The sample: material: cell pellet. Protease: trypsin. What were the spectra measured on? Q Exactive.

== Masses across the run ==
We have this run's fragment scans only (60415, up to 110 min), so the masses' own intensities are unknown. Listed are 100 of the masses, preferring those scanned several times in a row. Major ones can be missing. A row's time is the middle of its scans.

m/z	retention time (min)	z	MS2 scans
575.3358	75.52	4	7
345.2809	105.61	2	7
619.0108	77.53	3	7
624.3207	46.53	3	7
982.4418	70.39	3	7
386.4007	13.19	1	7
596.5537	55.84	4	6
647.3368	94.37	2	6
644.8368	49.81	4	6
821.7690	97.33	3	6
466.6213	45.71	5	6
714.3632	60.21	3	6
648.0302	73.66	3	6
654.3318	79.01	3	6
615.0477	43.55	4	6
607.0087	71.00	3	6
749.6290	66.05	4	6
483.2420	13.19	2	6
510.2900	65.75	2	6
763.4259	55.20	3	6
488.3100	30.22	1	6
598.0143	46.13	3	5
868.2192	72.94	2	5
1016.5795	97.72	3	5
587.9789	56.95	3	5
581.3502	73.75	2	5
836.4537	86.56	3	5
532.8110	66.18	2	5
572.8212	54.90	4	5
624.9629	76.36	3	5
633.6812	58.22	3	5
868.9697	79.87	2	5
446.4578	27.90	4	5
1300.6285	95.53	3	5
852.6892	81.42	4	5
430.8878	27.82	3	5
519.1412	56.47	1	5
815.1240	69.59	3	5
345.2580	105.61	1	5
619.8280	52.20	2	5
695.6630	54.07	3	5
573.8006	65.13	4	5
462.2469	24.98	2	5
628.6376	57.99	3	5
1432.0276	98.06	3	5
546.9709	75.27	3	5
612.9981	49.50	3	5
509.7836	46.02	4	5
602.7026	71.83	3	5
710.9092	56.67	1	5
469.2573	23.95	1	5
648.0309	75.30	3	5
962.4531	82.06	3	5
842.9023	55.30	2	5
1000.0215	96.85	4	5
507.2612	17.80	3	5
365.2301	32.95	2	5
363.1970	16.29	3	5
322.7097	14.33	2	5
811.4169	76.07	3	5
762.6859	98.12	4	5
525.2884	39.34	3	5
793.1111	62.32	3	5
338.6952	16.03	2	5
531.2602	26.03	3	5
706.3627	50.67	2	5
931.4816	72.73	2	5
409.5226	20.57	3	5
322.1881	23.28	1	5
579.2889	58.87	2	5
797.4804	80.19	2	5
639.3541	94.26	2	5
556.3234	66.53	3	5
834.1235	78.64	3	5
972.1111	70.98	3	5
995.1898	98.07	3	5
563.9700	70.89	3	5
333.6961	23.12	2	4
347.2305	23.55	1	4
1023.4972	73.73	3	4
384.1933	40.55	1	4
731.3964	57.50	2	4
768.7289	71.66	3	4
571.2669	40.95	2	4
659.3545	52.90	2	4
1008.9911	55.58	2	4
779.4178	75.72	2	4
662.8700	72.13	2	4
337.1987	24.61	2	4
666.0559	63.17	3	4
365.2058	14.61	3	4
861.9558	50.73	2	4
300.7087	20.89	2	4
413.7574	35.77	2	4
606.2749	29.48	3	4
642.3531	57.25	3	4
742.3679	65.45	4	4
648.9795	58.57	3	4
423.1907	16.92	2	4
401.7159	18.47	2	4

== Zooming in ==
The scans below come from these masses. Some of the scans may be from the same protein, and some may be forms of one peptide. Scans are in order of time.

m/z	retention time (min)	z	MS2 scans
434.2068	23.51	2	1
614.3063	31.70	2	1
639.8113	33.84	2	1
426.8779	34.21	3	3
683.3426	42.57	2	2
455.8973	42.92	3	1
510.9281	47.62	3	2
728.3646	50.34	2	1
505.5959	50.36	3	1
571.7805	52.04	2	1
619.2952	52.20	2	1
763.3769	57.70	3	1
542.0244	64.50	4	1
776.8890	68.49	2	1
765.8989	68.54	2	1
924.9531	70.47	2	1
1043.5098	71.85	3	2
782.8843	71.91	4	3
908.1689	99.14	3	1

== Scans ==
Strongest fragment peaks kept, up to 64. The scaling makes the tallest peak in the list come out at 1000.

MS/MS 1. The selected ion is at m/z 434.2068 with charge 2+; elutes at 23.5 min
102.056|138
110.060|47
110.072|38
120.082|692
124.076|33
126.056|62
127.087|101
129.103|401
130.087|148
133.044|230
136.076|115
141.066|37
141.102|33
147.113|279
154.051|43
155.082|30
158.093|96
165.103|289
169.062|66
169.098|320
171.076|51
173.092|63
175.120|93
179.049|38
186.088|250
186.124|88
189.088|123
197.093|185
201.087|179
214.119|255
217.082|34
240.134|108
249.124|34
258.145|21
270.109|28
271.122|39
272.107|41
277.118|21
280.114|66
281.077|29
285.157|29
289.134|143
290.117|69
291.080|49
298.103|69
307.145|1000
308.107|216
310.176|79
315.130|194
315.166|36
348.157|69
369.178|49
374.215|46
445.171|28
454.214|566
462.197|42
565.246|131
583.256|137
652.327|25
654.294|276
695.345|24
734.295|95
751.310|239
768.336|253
Annotation: 147.113 -> y1 +K, 307.145 -> y2 +C[Carbamidomethyl], 454.214 -> y3 +F, 583.256 -> y4 +E, 654.294 -> y5 +A, 768.336 -> y6 +N, 214.119 -> b2 +VN, 285.157 -> b3 +A, 129.103 -> y1-H2O, 130.087 -> y1-NH3, 289.134 -> y2-H2O, 290.117 -> y2-NH3, 565.246 -> y4-H2O, 751.310 -> y6-NH3, 197.093 -> b2-NH3, 186.124 -> a2, 158.093 -> internal NA-CO, 173.092 -> internal AE-CO, 186.088 -> internal NA, 201.087 -> internal AE, 249.124 -> internal EF-CO, 277.118 -> internal EF, 280.114 -> internal FC[Carbamidomethyl]-CO, 308.107 -> internal FC[Carbamidomethyl], 315.130 -> internal NAE, 348.157 -> internal AEF, 462.197 -> internal NAEF, 102.056 -> imm(E), 120.082 -> imm(F), 133.044 -> imm(C(cam))
Leading candidate: VNAEFC[Carbamidomethyl]K, probability 0.99

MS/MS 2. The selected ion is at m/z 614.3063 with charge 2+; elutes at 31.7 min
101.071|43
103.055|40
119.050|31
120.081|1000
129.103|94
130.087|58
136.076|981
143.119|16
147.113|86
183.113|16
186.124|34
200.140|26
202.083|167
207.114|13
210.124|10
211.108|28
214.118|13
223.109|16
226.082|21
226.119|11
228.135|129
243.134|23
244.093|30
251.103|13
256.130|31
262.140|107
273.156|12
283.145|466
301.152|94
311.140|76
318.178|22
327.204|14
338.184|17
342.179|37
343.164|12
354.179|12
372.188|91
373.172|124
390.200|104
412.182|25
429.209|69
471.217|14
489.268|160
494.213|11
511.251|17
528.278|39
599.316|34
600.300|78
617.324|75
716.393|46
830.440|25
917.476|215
Annotation: 147.113 -> y1 +K, 262.140 -> y2 +D, 390.200 -> y3 +Q, 489.268 -> y4 +V, 617.324 -> y5 +Q, 716.393 -> y6 +V, 830.440 -> y7 +N, 917.476 -> y8 +S, 311.140 -> b2 +FY, 129.103 -> y1-H2O, 130.087 -> y1-NH3, 372.188 -> y3-H2O, 373.172 -> y3-NH3, 599.316 -> y5-H2O, 600.300 -> y5-NH3, 283.145 -> a2, 186.124 -> internal NV-CO, 200.140 -> internal VQ-CO, 202.083 -> internal SN, 214.118 -> internal NV, 223.109 -> internal YS-CO, 228.135 -> internal VQ, 244.093 -> internal QD, 251.103 -> internal YS, 301.152 -> internal SNV, 327.204 -> internal VQV, 342.179 -> internal NVQ, 343.164 -> internal VQD, 429.209 -> internal SNVQ, 471.217 -> internal QVQD, 101.071 -> imm(Q), 120.081 -> imm(F), 136.076 -> imm(Y)
Leading candidate: FYSNVQVQDK, probability 0.99

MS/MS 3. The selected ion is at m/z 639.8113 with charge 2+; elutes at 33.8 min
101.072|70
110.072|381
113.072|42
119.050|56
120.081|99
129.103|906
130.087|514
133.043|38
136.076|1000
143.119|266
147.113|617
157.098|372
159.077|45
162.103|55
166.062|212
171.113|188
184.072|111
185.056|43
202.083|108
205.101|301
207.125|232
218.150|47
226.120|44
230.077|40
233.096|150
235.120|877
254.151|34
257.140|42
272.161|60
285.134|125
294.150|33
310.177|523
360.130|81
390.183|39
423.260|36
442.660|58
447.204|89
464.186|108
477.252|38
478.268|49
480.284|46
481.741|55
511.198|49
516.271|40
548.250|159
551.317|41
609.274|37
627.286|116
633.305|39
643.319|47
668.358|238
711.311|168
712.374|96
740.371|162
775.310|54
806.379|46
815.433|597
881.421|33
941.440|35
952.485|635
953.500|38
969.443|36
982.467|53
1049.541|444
Annotation: 147.113 -> y1 +K, 310.177 -> y2 +Y, 423.260 -> y3 +L, 480.284 -> y4 +G, 668.358 -> y6 +ST, 815.433 -> y7 +F, 952.485 -> y8 +H, 1049.541 -> y9 +P, 230.077 -> b2 +ND, 464.186 -> b4 +PH, 969.443 -> b9, 129.103 -> y1-H2O, 130.087 -> y1-NH3, 516.271 -> y9-H2O 2+, 202.083 -> a2, 143.119 -> internal GL-CO, 159.077 -> internal TG, 171.113 -> internal GL, 207.125 -> internal PH-CO, 235.120 -> internal PH, 254.151 -> internal TGL-H2O, 257.140 -> internal HF-CO, 272.161 -> internal TGL, 285.134 -> internal HF, 627.286 -> internal PHFSTG, 110.072 -> imm(H), 120.081 -> imm(F), 136.076 -> imm(Y)
Leading candidate: NDPHFSTGLYK, probability 0.99

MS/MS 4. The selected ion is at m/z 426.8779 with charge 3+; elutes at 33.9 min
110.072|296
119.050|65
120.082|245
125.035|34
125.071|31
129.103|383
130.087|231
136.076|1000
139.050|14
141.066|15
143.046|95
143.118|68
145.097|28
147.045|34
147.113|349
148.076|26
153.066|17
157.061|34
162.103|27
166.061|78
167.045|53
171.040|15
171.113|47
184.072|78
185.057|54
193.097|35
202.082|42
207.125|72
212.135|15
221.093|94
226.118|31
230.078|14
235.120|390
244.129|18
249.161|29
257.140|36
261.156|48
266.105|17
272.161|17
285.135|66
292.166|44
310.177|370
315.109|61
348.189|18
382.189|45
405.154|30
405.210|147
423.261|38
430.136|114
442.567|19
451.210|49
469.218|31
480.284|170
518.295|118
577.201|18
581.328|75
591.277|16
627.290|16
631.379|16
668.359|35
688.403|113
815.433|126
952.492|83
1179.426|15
Same neutral mass as scan 3, at another charge and at about the same time. Shared peaks include scan 3's b2, y1, y2, y3, y4, y6, y7 and y8.
Annotation: 147.113 -> y1 +K, 310.177 -> y2 +Y, 423.261 -> y3 +L, 212.135 -> y3 2+, 480.284 -> y4 +G, 581.328 -> y5 +T, 668.359 -> y6 +S, 815.433 -> y7 +F, 952.492 -> y8 +H, 230.078 -> b2 +ND, 129.103 -> y1-H2O, 130.087 -> y1-NH3, 292.166 -> y2-H2O, 202.082 -> a2, 143.118 -> internal GL-CO, 171.113 -> internal GL, 207.125 -> internal PH-CO, 235.120 -> internal PH, 257.140 -> internal HF-CO, 272.161 -> internal TGL, 285.135 -> internal HF, 382.189 -> internal PHF, 469.218 -> internal PHFS, 627.290 -> internal PHFSTG, 110.072 -> imm(H), 120.082 -> imm(F), 136.076 -> imm(Y)
Leading candidate: NDPHFSTGLYK, probability 0.99
Likely co-fragmented peptide: YGLLGSNK (2+), giving 221.093 -> b2, 261.156 -> y2, 348.189 -> y3, 405.210 -> y4, 518.295 -> y5, 631.379 -> y6, 688.403 -> y7

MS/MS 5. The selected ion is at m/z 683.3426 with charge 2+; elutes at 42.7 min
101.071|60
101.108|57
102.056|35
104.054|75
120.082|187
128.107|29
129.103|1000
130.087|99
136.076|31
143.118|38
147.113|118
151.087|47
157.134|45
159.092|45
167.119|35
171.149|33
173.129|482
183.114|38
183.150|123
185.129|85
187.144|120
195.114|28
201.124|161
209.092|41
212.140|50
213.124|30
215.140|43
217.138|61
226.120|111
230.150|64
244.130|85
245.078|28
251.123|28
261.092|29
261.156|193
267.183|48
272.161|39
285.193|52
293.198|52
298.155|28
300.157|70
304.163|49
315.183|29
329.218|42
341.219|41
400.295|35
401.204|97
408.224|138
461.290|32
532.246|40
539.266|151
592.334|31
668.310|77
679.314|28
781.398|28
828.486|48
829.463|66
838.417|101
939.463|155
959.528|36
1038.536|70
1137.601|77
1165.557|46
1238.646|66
Annotation: 147.113 -> y1 +K, 461.290 -> y3 +WK, 592.334 -> y4 +M, 1165.557 -> y9, 201.124 -> b2 +TV, 129.103 -> y1-H2O, 130.087 -> y1-NH3, 183.114 -> b2-H2O, 173.129 -> a2, 101.108 -> imm(K), 102.056 -> imm(E), 104.054 -> imm(M), 159.092 -> imm(W)
Leading candidate: TVDETIDMWKK, probability 0.90
Likely co-fragmented peptide: KTVVTGIEMFNK (2+), giving 230.150 -> b2, 261.156 -> y2, 329.218 -> b3, 408.224 -> y3, 539.266 -> y4, 668.310 -> y5, 781.398 -> y6, 828.486 -> b8, 838.417 -> y7, 939.463 -> y8, 959.528 -> b9, 1038.536 -> y9, 1137.601 -> y10, 1238.646 -> y11

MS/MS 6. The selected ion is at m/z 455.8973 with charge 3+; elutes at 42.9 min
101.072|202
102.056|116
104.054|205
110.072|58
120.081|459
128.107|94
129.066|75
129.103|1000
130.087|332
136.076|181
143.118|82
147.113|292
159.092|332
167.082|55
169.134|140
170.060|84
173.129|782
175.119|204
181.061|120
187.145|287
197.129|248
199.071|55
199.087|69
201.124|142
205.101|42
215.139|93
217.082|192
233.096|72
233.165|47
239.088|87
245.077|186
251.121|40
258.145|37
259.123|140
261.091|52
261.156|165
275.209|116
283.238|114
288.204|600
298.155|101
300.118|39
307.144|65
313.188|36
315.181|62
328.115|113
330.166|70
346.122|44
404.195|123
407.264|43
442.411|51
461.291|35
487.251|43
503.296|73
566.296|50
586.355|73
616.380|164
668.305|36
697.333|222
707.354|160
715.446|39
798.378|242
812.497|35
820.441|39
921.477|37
Same neutral mass as scan 5, at another charge and at about the same time. Shared peaks include that scan's b2, y1 and y3.
Annotation: 147.113 -> y1 +K, 275.209 -> y2 +K, 461.291 -> y3 +W, 707.354 -> y5 +DM, 820.441 -> y6 +I, 921.477 -> y7 +T, 201.124 -> b2 +TV, 129.103 -> y1-H2O, 130.087 -> y1-NH3, 173.129 -> a2, 330.166 -> internal TID, 102.056 -> imm(E), 104.054 -> imm(M), 159.092 -> imm(W)
Leading candidate: TVDETIDMWKK, probability 0.99

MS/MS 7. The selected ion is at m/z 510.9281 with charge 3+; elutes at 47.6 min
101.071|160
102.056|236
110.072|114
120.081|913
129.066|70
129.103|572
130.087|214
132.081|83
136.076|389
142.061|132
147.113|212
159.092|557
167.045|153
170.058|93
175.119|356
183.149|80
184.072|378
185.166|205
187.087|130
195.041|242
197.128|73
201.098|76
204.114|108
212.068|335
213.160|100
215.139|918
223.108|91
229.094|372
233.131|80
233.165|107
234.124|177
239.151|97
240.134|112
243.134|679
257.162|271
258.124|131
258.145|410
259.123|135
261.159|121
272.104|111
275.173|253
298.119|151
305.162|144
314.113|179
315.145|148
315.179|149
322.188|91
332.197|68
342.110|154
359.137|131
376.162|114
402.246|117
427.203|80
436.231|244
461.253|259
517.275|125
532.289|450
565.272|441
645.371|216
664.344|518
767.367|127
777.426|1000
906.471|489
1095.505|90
Annotation: 175.119 -> y1 +R, 402.246 -> y3 +NI, 517.275 -> y4 +D, 767.367 -> y6 +SY, 565.272 -> b9 2+, 197.128 -> b2-CH4SO, 233.131 -> a2, 120.081 -> imm(F), 136.076 -> imm(Y)
Leading candidate: M[Oxidation]IKDFISYDNIR, probability 0.90
Likely co-fragmented peptide: NNFLAWQK (2+), giving 147.113 -> y1, 229.094 -> b2, 275.173 -> y2, 376.162 -> b3, 461.253 -> y3, 532.289 -> y4, 645.371 -> y5

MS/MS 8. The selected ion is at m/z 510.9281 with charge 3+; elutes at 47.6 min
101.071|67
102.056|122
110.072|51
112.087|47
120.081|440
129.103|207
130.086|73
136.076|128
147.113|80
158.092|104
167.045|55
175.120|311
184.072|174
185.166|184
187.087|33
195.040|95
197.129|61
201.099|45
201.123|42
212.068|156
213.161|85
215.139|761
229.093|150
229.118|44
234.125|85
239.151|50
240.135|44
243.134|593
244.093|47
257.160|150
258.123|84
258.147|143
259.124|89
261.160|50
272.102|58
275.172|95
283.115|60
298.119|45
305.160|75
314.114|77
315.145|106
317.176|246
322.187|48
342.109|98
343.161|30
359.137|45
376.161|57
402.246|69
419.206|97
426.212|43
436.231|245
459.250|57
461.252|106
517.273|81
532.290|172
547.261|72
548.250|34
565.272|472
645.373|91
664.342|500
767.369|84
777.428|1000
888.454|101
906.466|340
Same precursor as scan 7 and at about the same time. Shared peaks include scan 7's b9 2+, y1, y3, y4 and y6.
Annotation: 175.120 -> y1 +R, 402.246 -> y3 +NI, 517.273 -> y4 +D, 767.369 -> y6 +SY, 565.272 -> b9 2+, 158.092 -> y1-NH3, 197.129 -> b2-CH4SO, 112.087 -> imm(R-NH3), 120.081 -> imm(F), 136.076 -> imm(Y)
Leading candidate: M[Oxidation]IKDFISYDNIR, probability 0.90
Likely co-fragmented peptide: NNFLAWQK (2+), giving 147.113 -> y1, 229.093 -> b2, 275.172 -> y2, 376.161 -> b3, 461.252 -> y3, 532.290 -> y4, 645.373 -> y5

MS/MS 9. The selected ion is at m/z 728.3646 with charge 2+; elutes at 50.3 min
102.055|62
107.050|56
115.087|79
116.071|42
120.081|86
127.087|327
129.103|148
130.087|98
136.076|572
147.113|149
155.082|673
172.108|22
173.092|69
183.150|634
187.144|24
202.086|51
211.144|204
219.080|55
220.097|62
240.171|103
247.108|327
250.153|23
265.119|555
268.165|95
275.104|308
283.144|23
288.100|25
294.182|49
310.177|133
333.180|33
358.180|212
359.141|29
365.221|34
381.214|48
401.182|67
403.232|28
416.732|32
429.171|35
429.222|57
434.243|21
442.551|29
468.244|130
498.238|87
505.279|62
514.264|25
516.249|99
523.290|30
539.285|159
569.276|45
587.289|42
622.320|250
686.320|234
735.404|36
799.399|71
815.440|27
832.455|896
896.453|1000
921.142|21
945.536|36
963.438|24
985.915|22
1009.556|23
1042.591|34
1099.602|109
Annotation: 147.113 -> y1 +K, 310.177 -> y2 +Y, 381.214 -> y3 +A, 468.244 -> y4 +S, 539.285 -> y5 +A, 686.320 -> y6 +M[Oxidation], 799.399 -> y7 +I, 896.453 -> y8 +P, 1009.556 -> y9 +L, 505.279 -> y9 2+, 129.103 -> y1-H2O, 130.087 -> y1-NH3, 622.320 -> y6-CH4SO, 735.404 -> y7-CH4SO, 832.455 -> y8-CH4SO, 1042.591 -> y10-CH4SO, 275.104 -> b2-H2O, 429.171 -> b4-H2O, 102.055 -> a1, 265.119 -> a2, 268.165 -> internal GPL, 358.180 -> internal PIM[Oxidation], 365.221 -> internal GPLP, 429.222 -> internal PIM[Oxidation]A, 516.249 -> internal PIM[Oxidation]AS, 587.289 -> internal PIM[Oxidation]ASA, 136.076 -> imm(Y)
Leading candidate: EYGPLPIM[Oxidation]ASAYK, probability 0.99

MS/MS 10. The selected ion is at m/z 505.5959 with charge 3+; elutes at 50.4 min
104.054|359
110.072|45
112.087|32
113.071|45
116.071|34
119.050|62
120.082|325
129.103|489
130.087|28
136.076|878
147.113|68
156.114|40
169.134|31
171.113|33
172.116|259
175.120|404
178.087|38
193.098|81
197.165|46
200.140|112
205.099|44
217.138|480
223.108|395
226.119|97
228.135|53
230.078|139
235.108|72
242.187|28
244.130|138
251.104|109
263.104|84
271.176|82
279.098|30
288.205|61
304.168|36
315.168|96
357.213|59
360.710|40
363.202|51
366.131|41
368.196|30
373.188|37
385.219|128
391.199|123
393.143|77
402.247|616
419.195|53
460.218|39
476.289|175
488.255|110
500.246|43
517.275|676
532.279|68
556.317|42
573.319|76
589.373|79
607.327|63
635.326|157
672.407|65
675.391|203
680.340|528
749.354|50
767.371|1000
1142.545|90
Against scan 7, this peptide measures about 16.00 Da lighter. Shared peaks include scan 7's y1, y3, y4 and y6.
Annotation: 175.120 -> y1 +R, 288.205 -> y2 +I, 402.247 -> y3 +N, 517.275 -> y4 +D, 680.340 -> y5 +Y, 767.371 -> y6 +S, 1142.545 -> y9 +DFI, 488.255 -> b4, 635.326 -> b5 +F, 271.176 -> y2-NH3, 385.219 -> y3-NH3, 500.246 -> y4-NH3, 749.354 -> y6-H2O, 217.138 -> a2, 607.327 -> a5, 200.140 -> internal NI-CO, 223.108 -> internal SY-CO, 228.135 -> internal NI, 230.078 -> internal DN, 235.108 -> internal DF-CO, 242.187 -> internal IK, 244.130 -> internal KD, 251.104 -> internal SY, 263.104 -> internal DF, 279.098 -> internal YD, 357.213 -> internal IKD, 366.131 -> internal SYD, 391.199 -> internal KDF, 393.143 -> internal YDN, 104.054 -> imm(M), 112.087 -> imm(R-NH3), 120.082 -> imm(F), 136.076 -> imm(Y)
Leading candidate: MIKDFISYDNIR, probability 0.99

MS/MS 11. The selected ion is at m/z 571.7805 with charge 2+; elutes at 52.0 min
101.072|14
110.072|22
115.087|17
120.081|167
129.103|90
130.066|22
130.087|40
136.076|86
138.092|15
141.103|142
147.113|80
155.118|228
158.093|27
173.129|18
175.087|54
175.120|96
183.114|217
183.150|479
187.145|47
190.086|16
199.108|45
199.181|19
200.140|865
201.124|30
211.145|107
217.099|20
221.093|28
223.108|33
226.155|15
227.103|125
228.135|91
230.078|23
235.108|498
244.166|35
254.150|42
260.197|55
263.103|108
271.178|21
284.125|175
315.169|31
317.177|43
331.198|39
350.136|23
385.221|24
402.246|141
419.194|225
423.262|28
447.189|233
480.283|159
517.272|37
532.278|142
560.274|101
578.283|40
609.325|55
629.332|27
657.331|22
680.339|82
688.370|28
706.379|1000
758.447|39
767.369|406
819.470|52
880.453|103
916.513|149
Relative to scan 10, the neutral mass is about 372.22 Da lighter. Shared peaks include scan 10's y1, y3, y4, y5 and y6. Shifted by that mass: that scan's b5 to 263.103 (b2 here).
Annotation: 175.120 -> y1 +R, 402.246 -> y3 +NI, 517.272 -> y4 +D, 680.339 -> y5 +Y, 767.369 -> y6 +S, 880.453 -> y7 +I, 263.103 -> b2 +DF, 158.093 -> y1-NH3, 271.178 -> y2-NH3, 385.221 -> y3-NH3, 235.108 -> a2, 120.081 -> imm(F), 136.076 -> imm(Y)
Leading candidate: DFISYDNIR, probability 0.99
Likely co-fragmented peptide: NIPIPEGYLK (2+), giving 147.113 -> y1, 228.135 -> b2, 260.197 -> y2, 423.262 -> y3, 480.283 -> y4, 609.325 -> y5, 706.379 -> y6, 916.513 -> y8

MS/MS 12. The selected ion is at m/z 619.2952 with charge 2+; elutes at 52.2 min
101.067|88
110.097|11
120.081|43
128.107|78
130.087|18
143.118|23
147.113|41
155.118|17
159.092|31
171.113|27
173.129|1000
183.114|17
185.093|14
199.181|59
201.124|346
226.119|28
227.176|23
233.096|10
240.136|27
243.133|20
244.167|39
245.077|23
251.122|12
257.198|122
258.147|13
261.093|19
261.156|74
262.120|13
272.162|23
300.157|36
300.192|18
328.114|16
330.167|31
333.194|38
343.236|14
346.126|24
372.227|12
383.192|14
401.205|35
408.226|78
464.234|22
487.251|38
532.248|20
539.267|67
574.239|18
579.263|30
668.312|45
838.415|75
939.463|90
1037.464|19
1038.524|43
Relative to scan 6, this peptide measures about 128.09 Da lighter. The peaks in common include scan 6's b2 and y1. Moved by the same mass: scan 6's y3 to 333.194 (y2 here), y5 to 579.263 (y4 here).
Annotation: 147.113 -> y1 +K, 333.194 -> y2 +W, 464.234 -> y3 +M, 579.263 -> y4 +D, 1037.464 -> y8, 201.124 -> b2 +TV, 130.087 -> y1-NH3, 183.114 -> b2-H2O, 173.129 -> a2, 245.077 -> internal DE, 328.114 -> internal DET-H2O, 330.167 -> internal TID, 346.126 -> internal DET, 159.092 -> imm(W)
Leading candidate: TVDETIDMWK, probability 0.99
Likely co-fragmented peptide: TVVTGIEMFNK (2+), giving 261.156 -> y2, 300.192 -> b3, 408.226 -> y3, 539.267 -> y4, 668.312 -> y5, 838.415 -> y7, 939.463 -> y8

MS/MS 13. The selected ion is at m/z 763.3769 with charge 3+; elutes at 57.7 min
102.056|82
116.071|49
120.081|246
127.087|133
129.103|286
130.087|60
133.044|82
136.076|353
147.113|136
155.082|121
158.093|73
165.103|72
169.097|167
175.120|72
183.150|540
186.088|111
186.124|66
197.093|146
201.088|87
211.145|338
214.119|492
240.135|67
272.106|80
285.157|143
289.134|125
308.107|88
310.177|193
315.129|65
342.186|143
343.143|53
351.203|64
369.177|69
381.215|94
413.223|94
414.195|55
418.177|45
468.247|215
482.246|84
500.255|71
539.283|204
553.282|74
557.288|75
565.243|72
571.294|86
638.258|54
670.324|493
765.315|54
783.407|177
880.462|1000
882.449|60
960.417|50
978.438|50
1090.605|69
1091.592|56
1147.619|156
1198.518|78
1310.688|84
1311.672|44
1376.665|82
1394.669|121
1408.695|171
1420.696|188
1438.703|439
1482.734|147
Compared with scan 1, the neutral mass is about 1420.71 Da heavier. Shared peaks include that scan's b2, b3 and y1.
Annotation: 147.113 -> y1 +K, 310.177 -> y2 +Y, 381.215 -> y3 +A, 468.247 -> y4 +S, 539.283 -> y5 +A, 670.324 -> y6 +M, 783.407 -> y7 +I, 880.462 -> y8 +P, 1090.605 -> y10 +PL, 1147.619 -> y11 +G, 1310.688 -> y12 +Y, 214.119 -> b2 +VN, 285.157 -> b3 +A, 414.195 -> b4 +E, 978.438 -> b8, 1198.518 -> b10 +YG, 129.103 -> y1-H2O, 130.087 -> y1-NH3, 197.093 -> b2-NH3, 186.124 -> a2, 127.087 -> internal GP-CO, 155.082 -> internal GP, 158.093 -> internal NA-CO, 183.150 -> internal PL-CO, 186.088 -> internal NA, 201.088 -> internal AE, 211.145 -> internal PL, 289.134 -> internal C[Carbamidomethyl]K, 308.107 -> internal FC[Carbamidomethyl], 315.129 -> internal NAE, 342.186 -> internal PIM, 413.223 -> internal PIMA, 418.177 -> internal C[Carbamidomethyl]KE, 500.255 -> internal PIMAS, 565.243 -> internal EFC[Carbamidomethyl]K, 571.294 -> internal PIMASA, 102.056 -> imm(E), 120.081 -> imm(F), 133.044 -> imm(C(cam)), 136.076 -> imm(Y)
Leading candidate: VNAEFC[Carbamidomethyl]KEYGPLPIMASAYK, probability 0.99

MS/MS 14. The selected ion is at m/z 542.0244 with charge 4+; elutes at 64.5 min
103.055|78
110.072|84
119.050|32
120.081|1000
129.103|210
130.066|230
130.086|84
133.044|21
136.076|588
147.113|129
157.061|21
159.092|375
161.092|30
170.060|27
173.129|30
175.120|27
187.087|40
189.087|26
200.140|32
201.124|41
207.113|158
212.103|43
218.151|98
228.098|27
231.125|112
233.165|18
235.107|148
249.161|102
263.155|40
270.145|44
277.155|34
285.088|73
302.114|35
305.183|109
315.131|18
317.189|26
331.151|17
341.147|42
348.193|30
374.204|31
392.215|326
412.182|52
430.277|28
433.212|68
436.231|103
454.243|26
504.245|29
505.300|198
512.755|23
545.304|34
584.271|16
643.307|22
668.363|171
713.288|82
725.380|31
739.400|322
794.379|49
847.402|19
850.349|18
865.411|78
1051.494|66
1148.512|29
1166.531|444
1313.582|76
Annotation: 147.113 -> y1 +K, 218.151 -> y2 +A, 305.183 -> y3 +S, 392.215 -> y4 +S, 505.300 -> y5 +I, 668.363 -> y6 +Y, 739.400 -> y7 +A, 189.087 -> b2 +TS, 159.092 -> b3 2+ +K, 454.243 -> b4 +H, 794.379 -> b7 +PNE, 865.411 -> b8 +A, 433.212 -> b8 2+, 1051.494 -> b9 +W, 1166.531 -> b10 +D, 1313.582 -> b11 +F, 129.103 -> y1-H2O, 130.086 -> y1-NH3, 200.140 -> y2-H2O, 201.124 -> y2-NH3, 374.204 -> y4-H2O, 436.231 -> b4-H2O, 847.402 -> b8-H2O, 1148.512 -> b10-H2O, 161.092 -> a2, 207.113 -> internal AY-CO, 212.103 -> internal PN, 235.107 -> internal AY, 249.161 -> internal YI-CO, 277.155 -> internal YI, 302.114 -> internal WD, 315.131 -> internal NEA, 341.147 -> internal PNE, 348.193 -> internal IAY, 412.182 -> internal PNEA, 713.288 -> internal PNEAWD, 110.072 -> imm(H), 120.081 -> imm(F), 136.076 -> imm(Y)
Leading candidate: TSKHPNEAWDFIAYISSAK, probability 0.99

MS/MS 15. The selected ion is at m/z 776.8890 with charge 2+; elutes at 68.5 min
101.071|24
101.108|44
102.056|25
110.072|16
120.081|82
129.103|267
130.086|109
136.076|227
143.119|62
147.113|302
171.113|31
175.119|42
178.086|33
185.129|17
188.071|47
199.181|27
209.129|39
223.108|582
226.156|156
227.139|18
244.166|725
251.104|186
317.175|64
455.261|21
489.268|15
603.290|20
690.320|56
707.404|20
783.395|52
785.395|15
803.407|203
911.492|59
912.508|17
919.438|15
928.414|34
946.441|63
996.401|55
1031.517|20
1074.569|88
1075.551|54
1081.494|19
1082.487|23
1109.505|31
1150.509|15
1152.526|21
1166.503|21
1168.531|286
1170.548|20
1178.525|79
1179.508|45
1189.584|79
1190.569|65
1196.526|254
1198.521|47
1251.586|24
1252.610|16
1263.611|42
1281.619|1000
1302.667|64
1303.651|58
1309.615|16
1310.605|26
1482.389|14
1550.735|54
Annotation: -
Leading candidate: no confident match

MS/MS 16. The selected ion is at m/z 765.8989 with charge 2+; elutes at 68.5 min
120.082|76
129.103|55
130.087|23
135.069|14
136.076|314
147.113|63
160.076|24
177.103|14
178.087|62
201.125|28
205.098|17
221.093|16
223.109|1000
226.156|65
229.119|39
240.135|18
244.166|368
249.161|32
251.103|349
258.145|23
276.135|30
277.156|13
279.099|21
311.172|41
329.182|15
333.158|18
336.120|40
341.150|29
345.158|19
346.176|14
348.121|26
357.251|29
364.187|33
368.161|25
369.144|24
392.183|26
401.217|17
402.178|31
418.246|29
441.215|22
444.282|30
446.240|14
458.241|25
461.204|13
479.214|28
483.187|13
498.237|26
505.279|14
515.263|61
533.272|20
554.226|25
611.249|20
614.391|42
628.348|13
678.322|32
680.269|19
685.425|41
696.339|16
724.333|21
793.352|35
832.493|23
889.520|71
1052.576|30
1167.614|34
Annotation: 147.113 -> y1 +K, 244.166 -> y2 +P, 357.251 -> y3 +I, 444.282 -> y4 +S, 614.391 -> y6 +GL, 685.425 -> y7 +A, 832.493 -> y8 +F, 889.520 -> y9 +G, 1052.576 -> y10 +Y, 1167.614 -> y11 +D, 251.103 -> b2 +SY, 364.187 -> b3 +L, 479.214 -> b4 +D, 129.103 -> y1-H2O, 130.087 -> y1-NH3, 226.156 -> y2-H2O, 346.176 -> b3-H2O, 461.204 -> b4-H2O, 223.109 -> a2, 177.103 -> internal GF-CO, 201.125 -> internal LS, 205.098 -> internal GF, 221.093 -> internal YG, 229.119 -> internal LD, 240.135 -> internal GLS-H2O, 249.161 -> internal YL-CO, 258.145 -> internal GLS, 276.135 -> internal GFA, 277.156 -> internal YL, 279.099 -> internal DY, 329.182 -> internal AGLS, 333.158 -> internal GFAG, 336.120 -> internal DYG, 368.161 -> internal YGF, 392.183 -> internal YLD, 483.187 -> internal DYGF, 120.082 -> imm(F), 136.076 -> imm(Y)
Leading candidate: SYLDYGFAGLSIPK, probability 0.99

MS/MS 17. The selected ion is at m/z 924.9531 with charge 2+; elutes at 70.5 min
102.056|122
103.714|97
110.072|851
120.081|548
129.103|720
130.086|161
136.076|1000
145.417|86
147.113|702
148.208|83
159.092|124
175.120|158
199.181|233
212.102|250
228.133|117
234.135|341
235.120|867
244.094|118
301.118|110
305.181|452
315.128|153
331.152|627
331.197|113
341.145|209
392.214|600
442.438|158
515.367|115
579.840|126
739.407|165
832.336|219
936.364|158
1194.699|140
Compared with scan 14, the neutral mass is about 316.18 Da lighter. The peaks in common include scan 14's y1, y3, y4 and y7.
Annotation: 147.113 -> y1 +K, 305.181 -> y3 +SA, 392.214 -> y4 +S, 739.407 -> y7 +AYI, 235.120 -> b2 +HP, 129.103 -> y1-H2O, 130.086 -> y1-NH3, 331.152 -> b3-H2O, 832.336 -> b7-H2O, 212.102 -> internal PN, 244.094 -> internal NE, 315.128 -> internal NEA, 341.145 -> internal PNE, 102.056 -> imm(E), 110.072 -> imm(H), 120.081 -> imm(F), 136.076 -> imm(Y), 159.092 -> imm(W)
Leading candidate: HPNEAWDFIAYISSAK, probability 0.90

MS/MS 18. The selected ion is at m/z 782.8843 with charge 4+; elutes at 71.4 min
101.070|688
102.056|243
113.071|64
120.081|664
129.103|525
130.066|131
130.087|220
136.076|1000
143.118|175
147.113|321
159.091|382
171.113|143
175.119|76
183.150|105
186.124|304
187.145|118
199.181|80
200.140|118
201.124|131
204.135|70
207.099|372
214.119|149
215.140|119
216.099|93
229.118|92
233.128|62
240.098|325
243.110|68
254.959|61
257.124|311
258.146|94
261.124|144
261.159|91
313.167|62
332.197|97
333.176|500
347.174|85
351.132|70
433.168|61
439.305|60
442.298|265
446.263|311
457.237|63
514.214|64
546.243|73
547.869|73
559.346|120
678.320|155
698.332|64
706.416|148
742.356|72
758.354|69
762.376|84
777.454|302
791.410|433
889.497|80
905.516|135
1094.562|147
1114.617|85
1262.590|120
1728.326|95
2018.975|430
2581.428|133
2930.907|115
Annotation: 147.113 -> y1 +K, 333.176 -> y3 +GE, 446.263 -> y4 +I, 559.346 -> y5 +L, 706.416 -> y6 +F, 777.454 -> y7 +A, 905.516 -> y8 +Q, 261.124 -> b2 +YP, 129.103 -> y1-H2O, 130.087 -> y1-NH3, 258.146 -> y2-H2O, 2018.975 -> y18-NH3, 233.128 -> a2, 143.118 -> internal IG-CO, 171.113 -> internal IG, 201.124 -> internal LD-CO, 216.099 -> internal SQ, 229.118 -> internal LD, 257.124 -> internal QQ, 261.159 -> internal FL, 332.197 -> internal AFL, 347.174 -> internal QAF, 101.070 -> imm(Q), 102.056 -> imm(E), 120.081 -> imm(F), 136.076 -> imm(Y), 159.091 -> imm(W)
Leading candidate: YPLDSEKYPGWSQVEQQGMQAFLIGEK, probability 0.90

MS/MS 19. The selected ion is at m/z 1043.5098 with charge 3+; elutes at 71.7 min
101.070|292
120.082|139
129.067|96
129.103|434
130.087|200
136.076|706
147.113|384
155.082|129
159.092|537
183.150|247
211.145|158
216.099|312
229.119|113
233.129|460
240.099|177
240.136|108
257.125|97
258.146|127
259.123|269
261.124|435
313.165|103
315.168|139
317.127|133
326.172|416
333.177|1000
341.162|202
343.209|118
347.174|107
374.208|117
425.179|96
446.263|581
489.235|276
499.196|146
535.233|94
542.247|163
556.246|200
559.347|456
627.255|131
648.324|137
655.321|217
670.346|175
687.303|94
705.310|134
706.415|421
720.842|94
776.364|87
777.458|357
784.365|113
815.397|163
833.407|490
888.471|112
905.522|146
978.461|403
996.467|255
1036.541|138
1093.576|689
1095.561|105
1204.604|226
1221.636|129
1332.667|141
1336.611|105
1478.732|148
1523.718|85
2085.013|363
Same neutral mass as scan 18, in a different charge state and at about the same time. Shared peaks include scan 18's b2, y1, y3, y4, y5, y6 and y7.
Annotation: 147.113 -> y1 +K, 333.177 -> y3 +GE, 446.263 -> y4 +I, 559.347 -> y5 +L, 706.415 -> y6 +F, 777.458 -> y7 +A, 1093.576 -> y10 +GMQ, 1221.636 -> y11 +Q, 1478.732 -> y13 +EQ, 261.124 -> b2 +YP, 374.208 -> b3 +L, 489.235 -> b4 +D, 705.310 -> b6 +SE, 833.407 -> b7 +K, 996.467 -> b8 +Y, 776.364 -> b13 2+, 129.103 -> y1-H2O, 130.087 -> y1-NH3, 258.146 -> y2-H2O, 315.168 -> y3-H2O, 1204.604 -> y11-NH3, 1332.667 -> y12-NH3, 687.303 -> b6-H2O, 815.397 -> b7-H2O, 978.461 -> b8-H2O, 233.129 -> a2, 155.082 -> internal PG, 183.150 -> internal PL-CO, 211.145 -> internal PL, 216.099 -> internal SQ, 229.119 -> internal LD, 257.125 -> internal QQ, 317.127 -> internal QGM, 326.172 -> internal PLD, 341.162 -> internal PGW, 347.174 -> internal QAF, 542.247 -> internal PLDSE, 655.321 -> internal PGWSQV, 670.346 -> internal PLDSEK, 101.070 -> imm(Q), 120.082 -> imm(F), 136.076 -> imm(Y), 159.092 -> imm(W)
Leading candidate: YPLDSEKYPGWSQVEQQGMQAFLIGEK, probability 0.99

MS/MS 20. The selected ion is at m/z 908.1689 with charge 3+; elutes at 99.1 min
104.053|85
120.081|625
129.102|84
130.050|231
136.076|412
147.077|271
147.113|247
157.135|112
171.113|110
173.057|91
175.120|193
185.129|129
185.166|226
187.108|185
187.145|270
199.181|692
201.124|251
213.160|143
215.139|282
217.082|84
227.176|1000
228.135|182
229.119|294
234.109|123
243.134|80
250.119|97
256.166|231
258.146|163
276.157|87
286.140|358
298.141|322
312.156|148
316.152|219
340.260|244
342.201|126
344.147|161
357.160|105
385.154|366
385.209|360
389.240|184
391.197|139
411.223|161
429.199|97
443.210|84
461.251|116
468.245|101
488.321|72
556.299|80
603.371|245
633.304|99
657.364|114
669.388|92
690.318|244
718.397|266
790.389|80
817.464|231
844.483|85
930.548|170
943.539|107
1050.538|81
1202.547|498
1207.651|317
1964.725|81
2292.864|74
Annotation: 147.113 -> y1 +K, 276.157 -> y2 +E, 389.240 -> y3 +I, 603.371 -> y5 +TL, 718.397 -> y6 +D, 817.464 -> y7 +V, 930.548 -> y8 +L, 1207.651 -> y10 +NY, 227.176 -> b2 +IL, 340.260 -> b3 +L, 669.388 -> b6 +VDD, 129.102 -> y1-H2O, 258.146 -> y2-H2O, 199.181 -> a2, 298.141 -> internal VDT-H2O, 316.152 -> internal VDT, 344.147 -> internal DDI, 391.197 -> internal INY, 443.210 -> internal LVDD, 120.081 -> imm(F), 136.076 -> imm(Y)
Leading candidate: ILLVDDIFDSGITINYLVDTLIEK, probability 0.90

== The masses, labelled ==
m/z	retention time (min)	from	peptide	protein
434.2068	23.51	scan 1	VNAEFC[Carbamidomethyl]K	Sugar ABC transporter substrate-binding protein (A0AAE6M7A2)
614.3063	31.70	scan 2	FYSNVQVQDK	Phosphoribosyl transferase domain protein (A0A0B7GZG7)
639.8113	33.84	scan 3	NDPHFSTGLYK	Sugar ABC transporter substrate-binding protein (A0AAE6M7A2)
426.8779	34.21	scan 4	NDPHFSTGLYK	Sugar ABC transporter substrate-binding protein (A0AAE6M7A2)
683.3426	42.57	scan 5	TVDETIDMWKK	Sugar ABC transporter substrate-binding protein (A0AAE6M7A2)
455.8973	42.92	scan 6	TVDETIDMWKK	Sugar ABC transporter substrate-binding protein (A0AAE6M7A2)
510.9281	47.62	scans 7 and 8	M[Oxidation]IKDFISYDNIR	Phosphoribosyl transferase domain protein (A0A0B7GZG7)
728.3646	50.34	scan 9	EYGPLPIM[Oxidation]ASAYK	Sugar ABC transporter substrate-binding protein (A0AAE6M7A2)
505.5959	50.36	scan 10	MIKDFISYDNIR	Phosphoribosyl transferase domain protein (A0A0B7GZG7)
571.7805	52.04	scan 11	DFISYDNIR	Phosphoribosyl transferase domain protein (A0A0B7GZG7)
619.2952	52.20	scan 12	TVDETIDMWK	Sugar ABC transporter substrate-binding protein (A0AAE6M7A2)
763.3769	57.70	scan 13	VNAEFC[Carbamidomethyl]KEYGPLPIMASAYK	Sugar ABC transporter substrate-binding protein (A0AAE6M7A2)
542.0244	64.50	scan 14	TSKHPNEAWDFIAYISSAK	Sugar ABC transporter substrate-binding protein (A0AAE6M7A2)
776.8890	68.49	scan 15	unknown	-
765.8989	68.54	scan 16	SYLDYGFAGLSIPK	Sugar ABC transporter substrate-binding protein (A0AAE6M7A2)
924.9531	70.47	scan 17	HPNEAWDFIAYISSAK	Sugar ABC transporter substrate-binding protein (A0AAE6M7A2)
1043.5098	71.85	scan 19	YPLDSEKYPGWSQVEQQGMQAFLIGEK	Sugar ABC transporter substrate-binding protein (A0AAE6M7A2)
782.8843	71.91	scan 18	YPLDSEKYPGWSQVEQQGMQAFLIGEK	Sugar ABC transporter substrate-binding protein (A0AAE6M7A2)
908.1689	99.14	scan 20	ILLVDDIFDSGITINYLVDTLIEK	Phosphoribosyl transferase domain protein (A0A0B7GZG7)

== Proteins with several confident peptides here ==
- Scans 1, 3, 4, 5, 6, 9, 12, 13, 14, 16, 17, 18 and 19: 10 peptides of Sugar ABC transporter substrate-binding protein (FUT82_05780, A0AAE6M7A2, Treponema phagedenis). These scans cover residues 304-367 and 384-421 of its 425 residues.
- Scans 2, 7, 8, 10, 11 and 20: 4 peptides of Phosphoribosyl transferase domain protein (TPHV1_270013, A0A0B7GZG7, Treponema phagedenis). These scans cover residues 1-12, 69-78 and 97-120 of its 202 residues.